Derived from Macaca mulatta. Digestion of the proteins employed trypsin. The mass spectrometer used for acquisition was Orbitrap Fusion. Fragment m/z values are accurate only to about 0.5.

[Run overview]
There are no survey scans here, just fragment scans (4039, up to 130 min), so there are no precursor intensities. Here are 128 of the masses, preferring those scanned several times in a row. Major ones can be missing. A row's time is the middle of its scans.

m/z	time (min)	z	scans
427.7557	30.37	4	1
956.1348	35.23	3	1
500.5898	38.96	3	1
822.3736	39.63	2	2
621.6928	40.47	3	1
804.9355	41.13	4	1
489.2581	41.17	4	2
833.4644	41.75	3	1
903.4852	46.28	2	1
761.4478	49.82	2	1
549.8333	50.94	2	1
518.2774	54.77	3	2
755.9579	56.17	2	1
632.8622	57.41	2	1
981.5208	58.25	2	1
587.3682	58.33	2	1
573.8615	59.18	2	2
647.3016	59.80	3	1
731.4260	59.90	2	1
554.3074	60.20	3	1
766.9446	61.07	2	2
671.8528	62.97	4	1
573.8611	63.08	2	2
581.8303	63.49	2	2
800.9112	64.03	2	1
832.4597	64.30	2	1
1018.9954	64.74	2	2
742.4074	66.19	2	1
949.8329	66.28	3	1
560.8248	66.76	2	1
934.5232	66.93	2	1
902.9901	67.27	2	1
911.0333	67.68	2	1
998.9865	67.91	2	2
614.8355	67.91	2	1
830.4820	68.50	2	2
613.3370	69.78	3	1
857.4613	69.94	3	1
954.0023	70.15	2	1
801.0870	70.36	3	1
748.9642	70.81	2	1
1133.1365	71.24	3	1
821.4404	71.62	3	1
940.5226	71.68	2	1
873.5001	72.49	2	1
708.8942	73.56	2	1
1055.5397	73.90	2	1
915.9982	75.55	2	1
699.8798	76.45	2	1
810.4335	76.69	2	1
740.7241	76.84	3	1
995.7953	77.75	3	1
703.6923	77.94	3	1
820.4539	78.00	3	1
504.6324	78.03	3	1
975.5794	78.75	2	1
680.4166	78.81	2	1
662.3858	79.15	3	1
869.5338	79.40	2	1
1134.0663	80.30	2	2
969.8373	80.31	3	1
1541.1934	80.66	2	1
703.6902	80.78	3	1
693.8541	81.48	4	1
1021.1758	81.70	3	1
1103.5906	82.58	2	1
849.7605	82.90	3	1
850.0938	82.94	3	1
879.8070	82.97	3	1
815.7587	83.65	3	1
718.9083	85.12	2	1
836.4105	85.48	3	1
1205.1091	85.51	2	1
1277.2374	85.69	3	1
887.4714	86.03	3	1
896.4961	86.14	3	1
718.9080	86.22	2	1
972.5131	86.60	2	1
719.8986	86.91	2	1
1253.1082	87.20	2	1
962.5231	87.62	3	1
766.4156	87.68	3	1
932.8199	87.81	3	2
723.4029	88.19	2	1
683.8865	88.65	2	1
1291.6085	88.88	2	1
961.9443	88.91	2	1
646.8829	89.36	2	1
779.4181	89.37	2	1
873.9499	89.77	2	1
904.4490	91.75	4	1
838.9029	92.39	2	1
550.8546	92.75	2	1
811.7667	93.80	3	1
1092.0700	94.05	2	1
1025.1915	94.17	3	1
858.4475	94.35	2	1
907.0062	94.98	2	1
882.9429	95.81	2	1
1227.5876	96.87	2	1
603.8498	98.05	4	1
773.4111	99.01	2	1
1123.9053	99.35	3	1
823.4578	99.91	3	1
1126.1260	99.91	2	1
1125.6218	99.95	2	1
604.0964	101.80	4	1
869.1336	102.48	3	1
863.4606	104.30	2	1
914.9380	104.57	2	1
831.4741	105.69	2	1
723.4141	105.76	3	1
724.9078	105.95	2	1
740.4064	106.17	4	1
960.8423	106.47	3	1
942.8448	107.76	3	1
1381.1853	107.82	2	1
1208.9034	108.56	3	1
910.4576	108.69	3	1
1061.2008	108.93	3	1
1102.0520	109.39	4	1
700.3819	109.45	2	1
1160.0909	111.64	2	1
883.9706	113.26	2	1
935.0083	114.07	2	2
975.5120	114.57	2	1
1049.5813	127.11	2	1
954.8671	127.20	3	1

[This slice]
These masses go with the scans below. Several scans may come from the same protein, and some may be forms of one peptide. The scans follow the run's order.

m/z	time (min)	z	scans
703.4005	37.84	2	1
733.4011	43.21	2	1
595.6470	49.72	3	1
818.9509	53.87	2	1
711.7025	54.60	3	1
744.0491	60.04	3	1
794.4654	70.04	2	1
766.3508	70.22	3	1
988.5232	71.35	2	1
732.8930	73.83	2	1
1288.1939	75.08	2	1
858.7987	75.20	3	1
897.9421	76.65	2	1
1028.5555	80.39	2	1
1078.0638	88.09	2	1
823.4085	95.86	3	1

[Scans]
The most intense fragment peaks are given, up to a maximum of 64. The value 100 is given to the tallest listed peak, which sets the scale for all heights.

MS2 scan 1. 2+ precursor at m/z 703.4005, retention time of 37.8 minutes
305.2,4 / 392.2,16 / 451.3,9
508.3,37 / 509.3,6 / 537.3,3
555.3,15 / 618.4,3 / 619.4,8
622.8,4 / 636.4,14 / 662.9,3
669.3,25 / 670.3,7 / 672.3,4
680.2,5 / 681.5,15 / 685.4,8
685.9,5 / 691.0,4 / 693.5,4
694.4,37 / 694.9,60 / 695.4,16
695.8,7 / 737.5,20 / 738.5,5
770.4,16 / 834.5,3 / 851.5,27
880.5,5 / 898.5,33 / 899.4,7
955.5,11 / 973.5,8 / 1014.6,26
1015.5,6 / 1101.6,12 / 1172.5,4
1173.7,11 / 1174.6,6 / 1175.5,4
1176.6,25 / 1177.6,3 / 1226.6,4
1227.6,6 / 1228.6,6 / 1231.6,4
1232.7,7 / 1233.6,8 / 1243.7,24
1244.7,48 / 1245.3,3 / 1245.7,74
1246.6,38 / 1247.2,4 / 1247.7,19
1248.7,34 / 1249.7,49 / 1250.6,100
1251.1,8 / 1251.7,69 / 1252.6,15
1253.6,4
Best match: [TMTpro]-SYNTQGK[TMTpro]
Match confidence: secure, 99%
Source protein: Pentraxin family member (APCS, F7H1V9)
Assigned peaks: {"b1+": 392.2, "y1+": 451.3, "y2+": 508.3, "y2+ 13C": 509.3, "b2-H2O+": 537.3, "b2+": 555.3, "y3-H2O+": 618.4, "y3-NH3+": 619.4, "y3+": 636.4, "b3+": 669.3, "b3+ 13C": 670.3, "precursor-H2O++": 694.9, "y4+": 737.5, "y4+ 13C": 738.5, "b4+": 770.4, "y5-NH3+": 834.5, "y5+": 851.5, "b5-H2O+": 880.5, "b5+": 898.5, "b5+ 13C": 899.4, "b6+": 955.5, "y6+": 1014.6, "y6+ 13C": 1015.5}

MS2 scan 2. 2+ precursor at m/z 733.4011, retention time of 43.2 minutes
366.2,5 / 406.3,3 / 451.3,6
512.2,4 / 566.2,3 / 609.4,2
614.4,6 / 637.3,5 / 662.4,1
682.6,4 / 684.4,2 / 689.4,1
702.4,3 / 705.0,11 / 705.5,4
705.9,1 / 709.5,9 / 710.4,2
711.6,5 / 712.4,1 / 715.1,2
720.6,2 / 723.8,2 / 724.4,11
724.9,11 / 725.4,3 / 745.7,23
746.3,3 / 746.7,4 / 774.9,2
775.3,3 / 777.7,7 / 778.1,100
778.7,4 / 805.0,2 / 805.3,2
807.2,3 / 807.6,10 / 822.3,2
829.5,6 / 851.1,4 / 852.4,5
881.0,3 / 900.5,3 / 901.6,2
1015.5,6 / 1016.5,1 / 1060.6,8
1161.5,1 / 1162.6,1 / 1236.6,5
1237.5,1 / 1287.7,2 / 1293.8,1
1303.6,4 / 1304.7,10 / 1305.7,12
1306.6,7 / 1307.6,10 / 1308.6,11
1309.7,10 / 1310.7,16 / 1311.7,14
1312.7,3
Best match: [TMTpro]-TC[Carbamidomethyl]ATNYK[TMTpro]
Match confidence: favoured, 70%
Could also be: none of these, outside chance, 30%
Source protein: Complement factor H (CFH, H9H3P6), if the peptide is right
Assigned peaks: {"b1+": 406.3, "y1+": 451.3, "b2+": 566.2, "a3+": 609.4, "y2+": 614.4, "b3+": 637.3, "precursor-H2O++": 724.4, "y4+": 829.5, "b5+": 852.4, "y5+": 900.5, "y5+ 13C": 901.6, "b6+": 1015.5, "b6+ 13C": 1016.5, "y6+": 1060.6}

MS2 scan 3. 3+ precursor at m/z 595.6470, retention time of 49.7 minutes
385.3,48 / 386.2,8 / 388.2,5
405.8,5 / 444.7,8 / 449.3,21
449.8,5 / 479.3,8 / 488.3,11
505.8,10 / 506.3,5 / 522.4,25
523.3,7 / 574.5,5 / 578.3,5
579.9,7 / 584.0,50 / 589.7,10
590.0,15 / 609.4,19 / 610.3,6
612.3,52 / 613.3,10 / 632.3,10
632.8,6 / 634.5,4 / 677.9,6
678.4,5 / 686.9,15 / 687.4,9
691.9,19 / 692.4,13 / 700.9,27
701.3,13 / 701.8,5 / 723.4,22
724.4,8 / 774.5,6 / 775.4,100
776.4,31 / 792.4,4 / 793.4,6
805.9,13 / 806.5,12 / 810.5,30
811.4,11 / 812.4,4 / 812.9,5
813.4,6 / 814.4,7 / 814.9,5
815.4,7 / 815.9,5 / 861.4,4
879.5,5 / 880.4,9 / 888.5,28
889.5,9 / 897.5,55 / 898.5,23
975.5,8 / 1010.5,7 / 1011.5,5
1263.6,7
Best match: [TMTpro]-SGYYLSSNSHPLR
Match confidence: secure, 99%
Source protein: Complement factor H (CFH, H9H3P6)
Assigned peaks: {"y3+": 385.3, "y3+ 13C": 386.2, "y7++": 405.8, "b2+ or y8++": 449.3, "b6-H2O++": 479.3, "b6++": 488.3, "y9++": 505.8, "y4+": 522.4, "y4+ 13C": 523.3, "y10-H2O++": 578.3, "b8-H2O++": 579.9, "precursor-H2O+++": 590.0, "y5+": 609.4, "y5+ 13C": 610.3, "b3+": 612.3, "b3+ 13C": 613.3, "b9++": 632.3, "b10-H2O++": 691.9, "b10++": 700.9, "y6+": 723.4, "y6+ 13C": 724.4, "b4+": 775.4, "b4+ 13C": 776.4, "y7-H2O+": 792.4, "y7-NH3+": 793.4, "b12++": 805.9, "y7+": 810.5, "y7+ 13C": 811.4, "y8-H2O+": 879.5, "y8-NH3+": 880.4, "b5+": 888.5, "b5+ 13C": 889.5, "y8+": 897.5, "y8+ 13C": 898.5, "b6+": 975.5, "y9+": 1010.5, "y9+ 13C": 1011.5, "b9+": 1263.6}

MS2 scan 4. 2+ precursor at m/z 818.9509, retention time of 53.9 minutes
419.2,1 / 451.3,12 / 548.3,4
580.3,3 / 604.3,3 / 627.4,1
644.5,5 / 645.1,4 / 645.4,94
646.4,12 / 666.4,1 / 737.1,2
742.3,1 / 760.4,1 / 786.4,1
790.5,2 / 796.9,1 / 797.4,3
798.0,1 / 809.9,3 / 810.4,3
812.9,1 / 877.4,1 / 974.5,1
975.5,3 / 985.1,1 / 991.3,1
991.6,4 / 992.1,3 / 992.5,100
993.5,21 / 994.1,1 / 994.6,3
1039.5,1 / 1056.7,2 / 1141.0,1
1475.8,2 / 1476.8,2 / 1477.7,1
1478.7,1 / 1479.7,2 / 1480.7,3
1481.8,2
Best match: [TMTpro]-NGQWSDPPK[TMTpro]
Match confidence: secure, 99%
Source protein: Complement factor H (CFH, H9H3P6)
Assigned peaks: {"b1+": 419.2, "y1+": 451.3, "y2+": 548.3, "b3+": 604.3, "y3+": 645.4, "y3+ 13C": 646.4, "b4+": 790.5, "precursor-H2O++": 809.9, "b5+": 877.4, "b6-H2O+": 974.5, "b6-NH3+": 975.5, "b6+": 992.5, "b6+ 13C": 993.5}

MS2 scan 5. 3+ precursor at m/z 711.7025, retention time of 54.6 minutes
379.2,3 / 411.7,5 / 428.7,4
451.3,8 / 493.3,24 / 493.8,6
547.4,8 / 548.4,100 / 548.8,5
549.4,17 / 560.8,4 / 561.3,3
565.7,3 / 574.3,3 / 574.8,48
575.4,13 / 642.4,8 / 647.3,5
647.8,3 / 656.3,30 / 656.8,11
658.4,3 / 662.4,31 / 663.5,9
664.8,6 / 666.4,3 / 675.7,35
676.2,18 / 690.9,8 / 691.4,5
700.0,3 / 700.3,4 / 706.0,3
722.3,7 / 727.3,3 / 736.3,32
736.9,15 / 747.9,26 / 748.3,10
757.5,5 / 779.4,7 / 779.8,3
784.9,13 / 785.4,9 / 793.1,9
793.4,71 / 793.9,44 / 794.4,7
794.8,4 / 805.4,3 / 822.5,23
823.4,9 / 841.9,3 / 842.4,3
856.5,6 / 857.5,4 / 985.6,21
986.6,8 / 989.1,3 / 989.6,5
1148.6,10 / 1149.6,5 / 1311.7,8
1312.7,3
Best match: [TMTpro]-HSEVVEYYC[Carbamidomethyl]NPK[TMTpro]
Match confidence: secure, 99%
Source protein: Complement factor H (CFH, H9H3P6)
Assigned peaks: {"b4++": 379.2, "y4++": 411.7, "b5++": 428.7, "y1+": 451.3, "b6++ or y5++": 493.3, "y2+": 548.4, "y6++ or b7++": 574.8, "b8++": 656.3, "b3+": 658.4, "y3+": 662.4, "y3+ 13C": 663.5, "b9++": 736.3, "b4+": 757.5, "b10++": 793.4, "y4+": 822.5, "y4+ 13C": 823.4, "b11++": 841.9, "b5+": 856.5, "b5+ 13C": 857.5, "y5+ or b6+": 985.6, "y6+ or b7+": 1148.6, "b8+": 1311.7, "b8+ 13C": 1312.7}

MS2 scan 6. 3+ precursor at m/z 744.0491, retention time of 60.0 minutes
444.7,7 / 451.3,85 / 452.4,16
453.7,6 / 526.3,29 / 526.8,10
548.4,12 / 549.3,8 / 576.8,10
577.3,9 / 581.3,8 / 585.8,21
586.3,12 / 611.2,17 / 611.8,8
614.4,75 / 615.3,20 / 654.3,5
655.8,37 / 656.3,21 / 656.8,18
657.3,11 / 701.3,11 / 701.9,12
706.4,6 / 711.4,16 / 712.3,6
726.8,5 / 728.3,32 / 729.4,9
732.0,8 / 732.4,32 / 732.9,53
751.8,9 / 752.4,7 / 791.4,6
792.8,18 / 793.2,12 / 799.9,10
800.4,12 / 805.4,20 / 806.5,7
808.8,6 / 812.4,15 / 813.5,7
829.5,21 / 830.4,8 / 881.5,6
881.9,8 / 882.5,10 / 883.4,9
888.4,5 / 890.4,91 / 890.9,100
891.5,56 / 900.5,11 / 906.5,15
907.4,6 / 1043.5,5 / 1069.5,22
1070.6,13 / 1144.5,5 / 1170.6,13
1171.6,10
Best match: [TMTpro]-SGEQVTYTC[Carbamidomethyl]ATNYK[TMTpro]
Match confidence: secure, 99%
Source protein: Complement factor H (CFH, H9H3P6)
Assigned peaks: {"y1+": 451.3, "y1+ 13C": 452.4, "b7-H2O++": 526.3, "b8-H2O++": 576.8, "y7++": 581.3, "b8++": 585.8, "y2+": 614.4, "y2+ 13C": 615.3, "b10++": 701.3, "b4+": 706.4, "y3+": 728.3, "y3+ 13C": 729.4, "b11++": 751.8, "b12-H2O++": 799.9, "b5+": 805.4, "b5+ 13C": 806.5, "b12++": 808.8, "y4-NH3+": 812.4, "y4-NH3+ 13C": 813.5, "y4+": 829.5, "y4+ 13C": 830.4, "b13-H2O++": 881.5, "y5-H2O+ or y12-H2O++": 882.5, "b6-H2O+": 888.4, "b13++": 890.4, "y5+": 900.5, "b6+": 906.5, "b6+ 13C": 907.4, "y6-NH3+": 1043.5, "b7+": 1069.5, "b7+ 13C": 1070.6, "y7-NH3+": 1144.5, "b8+": 1170.6, "b8+ 13C": 1171.6}

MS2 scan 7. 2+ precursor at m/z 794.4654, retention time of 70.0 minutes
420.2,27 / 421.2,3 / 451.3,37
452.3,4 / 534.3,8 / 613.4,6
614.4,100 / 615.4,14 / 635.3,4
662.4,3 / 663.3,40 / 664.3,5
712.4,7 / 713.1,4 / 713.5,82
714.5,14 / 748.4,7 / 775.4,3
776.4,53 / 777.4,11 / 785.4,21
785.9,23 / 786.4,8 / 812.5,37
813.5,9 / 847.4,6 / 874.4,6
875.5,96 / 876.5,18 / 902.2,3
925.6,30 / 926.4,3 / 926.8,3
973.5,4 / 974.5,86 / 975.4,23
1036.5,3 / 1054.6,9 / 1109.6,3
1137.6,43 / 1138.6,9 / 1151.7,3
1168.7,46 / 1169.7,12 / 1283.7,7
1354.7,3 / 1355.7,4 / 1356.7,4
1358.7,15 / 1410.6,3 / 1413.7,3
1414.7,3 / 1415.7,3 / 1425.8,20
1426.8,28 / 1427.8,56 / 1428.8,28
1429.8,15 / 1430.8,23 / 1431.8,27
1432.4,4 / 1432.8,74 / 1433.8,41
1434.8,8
Best match: [TMTpro]-DNELVVYK[TMTpro]
Match confidence: secure, 99%
Source protein: Pentraxin family member (APCS, F7H1V9)
Assigned peaks: {"b1+": 420.2, "b1+ 13C": 421.2, "y1+": 451.3, "y1+ 13C": 452.3, "b2+": 534.3, "y2+": 614.4, "y2+ 13C": 615.4, "a3+": 635.3, "b3+": 663.3, "b3+ 13C": 664.3, "y3+": 713.5, "y3+ 13C": 714.5, "a4+": 748.4, "b4+": 776.4, "b4+ 13C": 777.4, "precursor-H2O++": 785.4, "y4+": 812.5, "y4+ 13C": 813.5, "a5+": 847.4, "b5+": 875.5, "b5+ 13C": 876.5, "y5+": 925.6, "y5+ 13C": 926.4, "b6+": 974.5, "b6+ 13C": 975.4, "y6-H2O+": 1036.5, "y6+": 1054.6, "a7+": 1109.6, "b7+": 1137.6, "b7+ 13C": 1138.6, "y7-NH3+": 1151.7, "y7+": 1168.7, "y7+ 13C": 1169.7}

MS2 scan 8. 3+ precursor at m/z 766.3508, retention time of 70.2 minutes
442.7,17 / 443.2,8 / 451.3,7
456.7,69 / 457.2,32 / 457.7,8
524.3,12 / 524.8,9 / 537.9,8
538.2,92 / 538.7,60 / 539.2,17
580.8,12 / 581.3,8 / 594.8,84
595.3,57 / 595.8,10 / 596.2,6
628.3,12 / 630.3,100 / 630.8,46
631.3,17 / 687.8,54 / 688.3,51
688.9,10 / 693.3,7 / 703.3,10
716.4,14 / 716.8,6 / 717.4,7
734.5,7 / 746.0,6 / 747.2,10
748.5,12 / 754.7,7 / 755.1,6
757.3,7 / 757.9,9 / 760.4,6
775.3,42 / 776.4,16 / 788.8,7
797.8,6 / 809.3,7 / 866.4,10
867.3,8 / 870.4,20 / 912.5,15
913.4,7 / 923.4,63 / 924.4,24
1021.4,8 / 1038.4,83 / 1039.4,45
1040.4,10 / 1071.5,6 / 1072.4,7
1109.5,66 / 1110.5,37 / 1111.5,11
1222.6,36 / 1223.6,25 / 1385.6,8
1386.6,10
Best match: [TMTpro]-C[Carbamidomethyl]YFHYLAN[Deamidated]GYNENNGR
Match confidence: secure, 98%
Source protein: Complement factor H (CFH, H9H3P6)
Assigned peaks: {"y4-NH3+": 443.2, "b4++": 456.7, "b5++": 538.2, "b6++": 594.8, "b2+": 628.3, "b7++": 630.3, "b8++": 687.8, "y12++": 693.3, "y6+": 703.3, "b9++": 716.4, "b3-H2O+": 757.3, "precursor-H2O+++": 760.4, "b3+": 775.3, "b3+ 13C": 776.4, "b10++": 797.8, "y7+": 866.4, "b4+": 912.5, "b4+ 13C": 913.4, "y8+": 923.4, "y8+ 13C": 924.4, "y9-NH3+": 1021.4, "y9+": 1038.4, "y9+ 13C": 1039.4, "y10+": 1109.5, "y10+ 13C": 1110.5, "y11+": 1222.6, "y11+ 13C": 1223.6, "y12+": 1385.6}

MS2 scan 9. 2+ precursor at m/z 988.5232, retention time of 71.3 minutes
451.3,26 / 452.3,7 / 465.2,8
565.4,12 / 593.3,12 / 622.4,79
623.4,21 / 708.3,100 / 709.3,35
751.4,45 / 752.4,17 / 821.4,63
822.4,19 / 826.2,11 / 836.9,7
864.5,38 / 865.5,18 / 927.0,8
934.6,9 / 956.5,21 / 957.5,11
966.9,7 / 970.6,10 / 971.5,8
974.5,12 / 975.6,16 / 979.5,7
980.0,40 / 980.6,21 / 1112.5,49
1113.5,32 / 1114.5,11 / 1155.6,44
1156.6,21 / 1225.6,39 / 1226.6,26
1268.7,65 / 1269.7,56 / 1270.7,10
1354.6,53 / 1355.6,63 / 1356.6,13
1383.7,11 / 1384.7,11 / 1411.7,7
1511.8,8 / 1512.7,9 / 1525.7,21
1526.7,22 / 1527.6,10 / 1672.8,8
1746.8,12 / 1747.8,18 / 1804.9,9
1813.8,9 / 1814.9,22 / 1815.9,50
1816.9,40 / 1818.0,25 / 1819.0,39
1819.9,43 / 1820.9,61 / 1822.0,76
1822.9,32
Best match: [TMTpro]-C[Carbamidomethyl]QDLYQLEGNK[TMTpro]
Match confidence: secure, 99%
Source protein: Complement factor H (CFH, H9H3P6)
Assigned peaks: {"y1+": 451.3, "y1+ 13C": 452.3, "b1+": 465.2, "y2+": 565.4, "b2+": 593.3, "y3+": 622.4, "y3+ 13C": 623.4, "b3+": 708.3, "b3+ 13C": 709.3, "y4+": 751.4, "y4+ 13C": 752.4, "b4+": 821.4, "b4+ 13C": 822.4, "y5+": 864.5, "y5+ 13C": 865.5, "a5+": 956.5, "y6-H2O+": 974.5, "y6-NH3+": 975.6, "precursor-H2O++": 979.5, "b6+": 1112.5, "b6+ 13C": 1113.5, "y7+": 1155.6, "y7+ 13C": 1156.6, "b7+": 1225.6, "b7+ 13C": 1226.6, "y8+": 1268.7, "y8+ 13C": 1269.7, "b8+": 1354.6, "y9+": 1383.7, "y9+ 13C": 1384.7, "b9+": 1411.7, "y10+": 1511.8, "y10+ 13C": 1512.7, "b10+": 1525.7, "b10+ 13C": 1526.7}

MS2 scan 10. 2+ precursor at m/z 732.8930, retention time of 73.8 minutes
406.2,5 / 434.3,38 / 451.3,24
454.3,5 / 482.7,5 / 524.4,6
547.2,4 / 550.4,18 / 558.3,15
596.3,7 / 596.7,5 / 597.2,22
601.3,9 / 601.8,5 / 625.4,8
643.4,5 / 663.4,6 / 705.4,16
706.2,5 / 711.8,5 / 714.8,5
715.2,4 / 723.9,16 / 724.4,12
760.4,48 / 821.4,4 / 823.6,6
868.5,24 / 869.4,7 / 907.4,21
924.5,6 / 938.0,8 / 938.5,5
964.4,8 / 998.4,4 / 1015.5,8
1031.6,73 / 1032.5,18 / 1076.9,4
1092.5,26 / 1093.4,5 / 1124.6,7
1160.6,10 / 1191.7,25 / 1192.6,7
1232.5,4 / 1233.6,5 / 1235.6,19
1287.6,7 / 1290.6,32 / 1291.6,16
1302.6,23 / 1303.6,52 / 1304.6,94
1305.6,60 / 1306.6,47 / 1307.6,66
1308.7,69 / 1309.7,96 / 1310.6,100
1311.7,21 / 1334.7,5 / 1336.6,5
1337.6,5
Best match: [TMTpro]-EYYFGQVVR
Match confidence: secure, 99%
Source protein: Complement factor H (CFH, H9H3P6)
Assigned peaks: {"a1+": 406.2, "b1+": 434.3, "y5+": 558.3, "b2+": 597.2, "y6+": 705.4, "precursor-H2O++": 723.9, "b3+": 760.4, "y7+": 868.5, "y7+ 13C": 869.4, "b4+": 907.4, "b5+": 964.4, "y8+": 1031.6, "y8+ 13C": 1032.5, "b6+": 1092.5, "b6+ 13C": 1093.4, "b7+": 1191.7, "b7+ 13C": 1192.6, "b8+": 1290.6, "b8+ 13C": 1291.6}

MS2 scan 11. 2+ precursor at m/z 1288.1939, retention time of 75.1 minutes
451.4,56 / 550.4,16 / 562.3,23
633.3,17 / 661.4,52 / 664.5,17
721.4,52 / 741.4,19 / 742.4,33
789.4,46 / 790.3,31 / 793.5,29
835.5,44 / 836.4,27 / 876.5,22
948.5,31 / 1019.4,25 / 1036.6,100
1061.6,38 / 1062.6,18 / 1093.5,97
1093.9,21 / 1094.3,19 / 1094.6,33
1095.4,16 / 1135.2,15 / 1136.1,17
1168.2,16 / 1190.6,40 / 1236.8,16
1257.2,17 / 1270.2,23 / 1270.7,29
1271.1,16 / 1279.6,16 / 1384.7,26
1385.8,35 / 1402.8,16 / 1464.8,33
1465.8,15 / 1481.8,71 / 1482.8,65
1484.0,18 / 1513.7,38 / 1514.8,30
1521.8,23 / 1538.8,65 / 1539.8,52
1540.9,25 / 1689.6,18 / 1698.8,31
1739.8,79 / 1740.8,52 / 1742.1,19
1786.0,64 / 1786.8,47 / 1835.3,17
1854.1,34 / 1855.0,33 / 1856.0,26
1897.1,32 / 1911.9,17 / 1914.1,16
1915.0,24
Best match: [TMTpro]-EQVQSC[Carbamidomethyl]GPPPELLNGNVK[TMTpro] at M+1
Match confidence: probable, 95%
Source protein: Complement factor H (CFH, H9H3P6)
Assigned peaks: {"y1+": 451.4, "y2+": 550.4, "b2+": 562.3, "a3+": 633.3, "b3+": 661.4, "y3+": 664.5, "y4+": 721.4, "y11++": 741.4, "b4+": 789.4, "y5+": 835.5, "y5+ 13C": 836.4, "b5+": 876.5, "y6+": 948.5, "b6-NH3+": 1019.4, "b6+": 1036.6, "y7+": 1061.6, "y7+ 13C": 1062.6, "b7+": 1093.5, "b8+": 1190.6, "b9-NH3+ or y9-NH3+": 1270.7, "y10+ or b10+": 1384.7, "y11+": 1481.8, "y11+ 13C": 1482.8, "b11+": 1513.7, "b11+ 13C": 1514.8, "y12-NH3+": 1521.8, "y12+": 1538.8, "y12+ 13C": 1539.8, "y13+": 1698.8, "b13+": 1739.8, "b13+ 13C": 1740.8, "y14+": 1786.0, "y14+ 13C": 1786.8, "b14+": 1854.1, "b14+ 13C": 1855.0, "y15+": 1914.1}

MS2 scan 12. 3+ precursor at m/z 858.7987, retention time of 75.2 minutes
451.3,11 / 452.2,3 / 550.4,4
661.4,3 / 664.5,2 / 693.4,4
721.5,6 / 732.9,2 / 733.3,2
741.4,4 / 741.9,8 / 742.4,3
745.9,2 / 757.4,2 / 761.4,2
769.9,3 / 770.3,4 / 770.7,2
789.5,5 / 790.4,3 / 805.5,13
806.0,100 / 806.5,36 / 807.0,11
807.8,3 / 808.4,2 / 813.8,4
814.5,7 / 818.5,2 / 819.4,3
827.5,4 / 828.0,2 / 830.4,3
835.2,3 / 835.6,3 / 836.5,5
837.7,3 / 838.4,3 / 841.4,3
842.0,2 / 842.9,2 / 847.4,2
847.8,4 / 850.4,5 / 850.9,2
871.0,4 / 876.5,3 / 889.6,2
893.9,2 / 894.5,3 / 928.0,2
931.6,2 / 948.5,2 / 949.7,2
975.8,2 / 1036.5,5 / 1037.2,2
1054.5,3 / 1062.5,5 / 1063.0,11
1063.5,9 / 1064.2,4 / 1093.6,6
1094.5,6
Best match: [TMTpro]-EQVQSC[Carbamidomethyl]GPPPELLNGNVK[TMTpro]
Match confidence: secure, 99%
Source protein: Complement factor H (CFH, H9H3P6)
Assigned peaks: {"y1+": 451.3, "y1+ 13C": 452.2, "y2+": 550.4, "b3+": 661.4, "y3+": 664.5, "y4+": 721.5, "y11++": 741.4, "b4+": 789.5, "b5+": 876.5, "y6-NH3+": 931.6, "b6+": 1036.5, "b17++": 1063.0, "b7+": 1093.6}

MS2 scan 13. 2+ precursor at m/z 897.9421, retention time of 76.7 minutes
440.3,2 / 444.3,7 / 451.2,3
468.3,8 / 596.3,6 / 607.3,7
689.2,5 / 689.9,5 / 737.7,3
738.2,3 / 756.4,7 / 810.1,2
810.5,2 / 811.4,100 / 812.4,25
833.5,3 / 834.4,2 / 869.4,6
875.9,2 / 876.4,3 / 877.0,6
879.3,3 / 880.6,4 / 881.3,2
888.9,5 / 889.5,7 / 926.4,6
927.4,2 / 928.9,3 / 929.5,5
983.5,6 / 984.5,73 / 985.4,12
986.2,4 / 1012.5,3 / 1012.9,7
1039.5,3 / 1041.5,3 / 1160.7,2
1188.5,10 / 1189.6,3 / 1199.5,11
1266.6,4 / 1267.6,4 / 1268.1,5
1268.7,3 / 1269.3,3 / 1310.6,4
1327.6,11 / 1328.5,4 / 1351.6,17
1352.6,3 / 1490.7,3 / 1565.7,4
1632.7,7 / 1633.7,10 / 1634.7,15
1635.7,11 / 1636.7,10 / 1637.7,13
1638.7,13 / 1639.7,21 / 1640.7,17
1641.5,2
Best match: [TMTpro]-YQC[Carbamidomethyl]IN[Deamidated]GFYPATR
Match confidence: secure, 98%
Source protein: Complement factor H (CFH, H9H3P6)
Assigned peaks: {"a1+": 440.3, "y4+": 444.3, "b1+": 468.3, "b2+": 596.3, "y5+": 607.3, "b3+": 756.4, "y7+": 811.4, "y7+ 13C": 812.4, "b4+": 869.4, "precursor-H2O++": 888.9, "y8+": 926.4, "y8+ 13C": 927.4, "b5+": 984.5, "b5+ 13C": 985.4, "y9+": 1039.5, "b6+": 1041.5, "b7+": 1188.5, "b7+ 13C": 1189.6, "y10+": 1199.5, "y11-NH3+": 1310.6, "y11+": 1327.6, "y11+ 13C": 1328.5, "b8+": 1351.6, "b8+ 13C": 1352.6}

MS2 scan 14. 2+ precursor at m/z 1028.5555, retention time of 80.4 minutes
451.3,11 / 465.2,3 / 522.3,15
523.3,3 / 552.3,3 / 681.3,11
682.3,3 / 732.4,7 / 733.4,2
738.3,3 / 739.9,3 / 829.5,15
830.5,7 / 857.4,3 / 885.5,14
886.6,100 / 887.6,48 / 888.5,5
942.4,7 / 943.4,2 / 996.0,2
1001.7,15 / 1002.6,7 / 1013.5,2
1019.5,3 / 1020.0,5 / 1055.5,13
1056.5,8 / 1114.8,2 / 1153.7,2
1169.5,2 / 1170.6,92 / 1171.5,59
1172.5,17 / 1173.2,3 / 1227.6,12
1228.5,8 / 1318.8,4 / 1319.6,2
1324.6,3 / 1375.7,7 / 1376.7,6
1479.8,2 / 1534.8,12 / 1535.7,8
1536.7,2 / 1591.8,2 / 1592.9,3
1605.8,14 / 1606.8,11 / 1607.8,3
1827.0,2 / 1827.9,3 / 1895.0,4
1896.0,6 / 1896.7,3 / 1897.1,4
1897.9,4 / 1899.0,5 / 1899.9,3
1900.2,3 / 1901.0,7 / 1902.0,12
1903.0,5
Best match: [TMTpro]-C[Carbamidomethyl]SEGFGIDGPPIAK[TMTpro]
Match confidence: secure, 99%
Source protein: Complement factor H (CFH, H9H3P6)
Assigned peaks: {"y1+": 451.3, "b1+": 465.2, "y2+": 522.3, "y2+ 13C": 523.3, "b2+": 552.3, "b3+": 681.3, "b3+ 13C": 682.3, "y4+": 732.4, "y4+ 13C": 733.4, "b4+": 738.3, "y5+": 829.5, "y5+ 13C": 830.5, "a5+": 857.4, "b5+": 885.5, "y6+": 886.6, "y6+ 13C": 887.6, "b6+": 942.4, "b6+ 13C": 943.4, "y7+": 1001.7, "y7+ 13C": 1002.6, "precursor-H2O++": 1019.5, "b7+": 1055.5, "b7+ 13C": 1056.5, "y8+": 1114.8, "y9-H2O+": 1153.7, "b8+": 1170.6, "b8+ 13C": 1171.5, "b9+": 1227.6, "b9+ 13C": 1228.5, "y10+": 1318.8, "b10+": 1324.6, "y11+": 1375.7, "y11+ 13C": 1376.7, "b12+": 1534.8, "b12+ 13C": 1535.7, "y13+": 1591.8, "b13+": 1605.8, "b13+ 13C": 1606.8}

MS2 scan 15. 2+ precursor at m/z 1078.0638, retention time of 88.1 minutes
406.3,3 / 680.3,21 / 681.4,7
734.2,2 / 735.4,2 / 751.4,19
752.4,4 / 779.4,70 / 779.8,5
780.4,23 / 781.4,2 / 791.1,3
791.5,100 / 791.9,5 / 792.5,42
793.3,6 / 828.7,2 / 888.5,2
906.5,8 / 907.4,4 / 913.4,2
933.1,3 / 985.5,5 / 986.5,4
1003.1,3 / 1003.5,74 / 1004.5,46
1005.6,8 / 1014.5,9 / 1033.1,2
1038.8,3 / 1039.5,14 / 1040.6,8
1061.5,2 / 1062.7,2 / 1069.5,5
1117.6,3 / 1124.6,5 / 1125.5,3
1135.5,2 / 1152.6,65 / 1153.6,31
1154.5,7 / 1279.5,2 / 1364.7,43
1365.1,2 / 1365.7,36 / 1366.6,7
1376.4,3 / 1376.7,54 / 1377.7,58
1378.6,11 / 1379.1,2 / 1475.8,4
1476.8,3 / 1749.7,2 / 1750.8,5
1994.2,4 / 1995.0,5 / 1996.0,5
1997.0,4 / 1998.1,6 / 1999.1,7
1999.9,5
Best match: [TMTpro]-TC[Carbamidomethyl]NVPYIPN[Deamidated]GVYSPLR
Match confidence: secure, 98%
Source protein: Complement factor H (CFH, H9H3P6)
Assigned peaks: {"b1+": 406.3, "b3+": 680.3, "b3+ 13C": 681.4, "a4+": 751.4, "b4+": 779.4, "y7+": 791.5, "y8-H2O+": 888.5, "y8+": 906.5, "y8+ 13C": 907.4, "y9-H2O+": 985.5, "y9+": 1003.5, "y9+ 13C": 1004.5, "b6+": 1039.5, "b6+ 13C": 1040.6, "a7+": 1124.6, "b7-NH3+": 1135.5, "b7+": 1152.6, "b7+ 13C": 1153.6, "y11+": 1279.5, "b9+": 1364.7, "y12+": 1376.7, "y12+ 13C": 1377.7, "y13+": 1475.8, "y13+ 13C": 1476.8}

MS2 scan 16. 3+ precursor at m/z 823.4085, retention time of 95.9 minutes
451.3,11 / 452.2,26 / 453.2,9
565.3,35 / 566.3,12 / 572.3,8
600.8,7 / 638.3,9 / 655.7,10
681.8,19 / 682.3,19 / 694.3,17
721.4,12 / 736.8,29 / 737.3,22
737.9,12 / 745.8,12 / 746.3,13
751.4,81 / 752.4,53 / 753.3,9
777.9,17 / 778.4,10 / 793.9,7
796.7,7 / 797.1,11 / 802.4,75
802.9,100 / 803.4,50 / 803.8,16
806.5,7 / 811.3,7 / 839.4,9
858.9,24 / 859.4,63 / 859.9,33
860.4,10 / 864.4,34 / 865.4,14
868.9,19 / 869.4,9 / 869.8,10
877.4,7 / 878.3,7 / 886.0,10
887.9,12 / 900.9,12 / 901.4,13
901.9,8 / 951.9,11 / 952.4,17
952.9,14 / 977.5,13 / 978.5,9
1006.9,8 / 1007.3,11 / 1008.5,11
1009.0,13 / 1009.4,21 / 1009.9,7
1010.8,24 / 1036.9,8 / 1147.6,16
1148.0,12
Best match: [TMTpro]-AVYTC[Carbamidomethyl]N[Deamidated]EGYQLLGEINYR
Match confidence: probable, 85%
Could also be: none of these, outside chance, 15%
Source protein: Complement factor H (CFH, H9H3P6)
Assigned peaks: {"y3+": 452.2, "y3+ 13C": 453.2, "y4+": 565.3, "y4+ 13C": 566.3, "b7++": 572.3, "b8++": 600.8, "b3+": 638.3, "b9++": 682.3, "y5+": 694.3, "b4-H2O+": 721.4, "b10++": 746.3, "y6+": 751.4, "b11-H2O++": 793.9, "b11++": 802.9, "b12++": 859.4, "y7+": 864.4, "b13++": 887.9, "b14++": 952.4, "y8+": 977.5, "y8+ 13C": 978.5, "b15++": 1009.0, "b17++": 1147.6}

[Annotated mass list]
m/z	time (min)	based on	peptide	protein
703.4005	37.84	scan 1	[TMTpro]-SYNTQGK[TMTpro]	APCS
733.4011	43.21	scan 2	[TMTpro]-TC[Carbamidomethyl]ATNYK[TMTpro] (uncertain)	CFH, if the peptide is right
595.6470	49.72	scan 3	[TMTpro]-SGYYLSSNSHPLR	CFH
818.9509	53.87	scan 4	[TMTpro]-NGQWSDPPK[TMTpro]	CFH
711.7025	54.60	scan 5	[TMTpro]-HSEVVEYYC[Carbamidomethyl]NPK[TMTpro]	CFH
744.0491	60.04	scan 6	[TMTpro]-SGEQVTYTC[Carbamidomethyl]ATNYK[TMTpro]	CFH
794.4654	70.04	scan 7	[TMTpro]-DNELVVYK[TMTpro]	APCS
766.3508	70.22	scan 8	[TMTpro]-C[Carbamidomethyl]YFHYLAN[Deamidated]GYNENNGR	CFH
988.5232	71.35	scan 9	[TMTpro]-C[Carbamidomethyl]QDLYQLEGNK[TMTpro]	CFH
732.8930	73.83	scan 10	[TMTpro]-EYYFGQVVR	CFH
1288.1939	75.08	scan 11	[TMTpro]-EQVQSC[Carbamidomethyl]GPPPELLNGNVK[TMTpro] at M+1	CFH
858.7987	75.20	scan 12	[TMTpro]-EQVQSC[Carbamidomethyl]GPPPELLNGNVK[TMTpro]	CFH
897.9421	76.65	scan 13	[TMTpro]-YQC[Carbamidomethyl]IN[Deamidated]GFYPATR	CFH
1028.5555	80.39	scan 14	[TMTpro]-C[Carbamidomethyl]SEGFGIDGPPIAK[TMTpro]	CFH
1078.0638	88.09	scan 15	[TMTpro]-TC[Carbamidomethyl]NVPYIPN[Deamidated]GVYSPLR	CFH
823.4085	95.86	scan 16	[TMTpro]-AVYTC[Carbamidomethyl]N[Deamidated]EGYQLLGEINYR	CFH

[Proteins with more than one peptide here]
- Scans 1 and 7: 2 peptides of Pentraxin family member (APCS, F7H1V9). These scans cover residues 70-84 of its 223 residues.
- Scans 3, 4, 5, 6, 8, 9, 10, 11, 12, 13, 14, 15 and 16: 12 peptides of Complement factor H (CFH, H9H3P6). These scans cover residues 110-127, 167-175, 266-281, 292-303, 389-404, 625-642, 651-662, 959-972, 1010-1023, 1138-1148, 1154-1162 and 1203-1215 of its 1235 residues. Scan 2 may belong here too.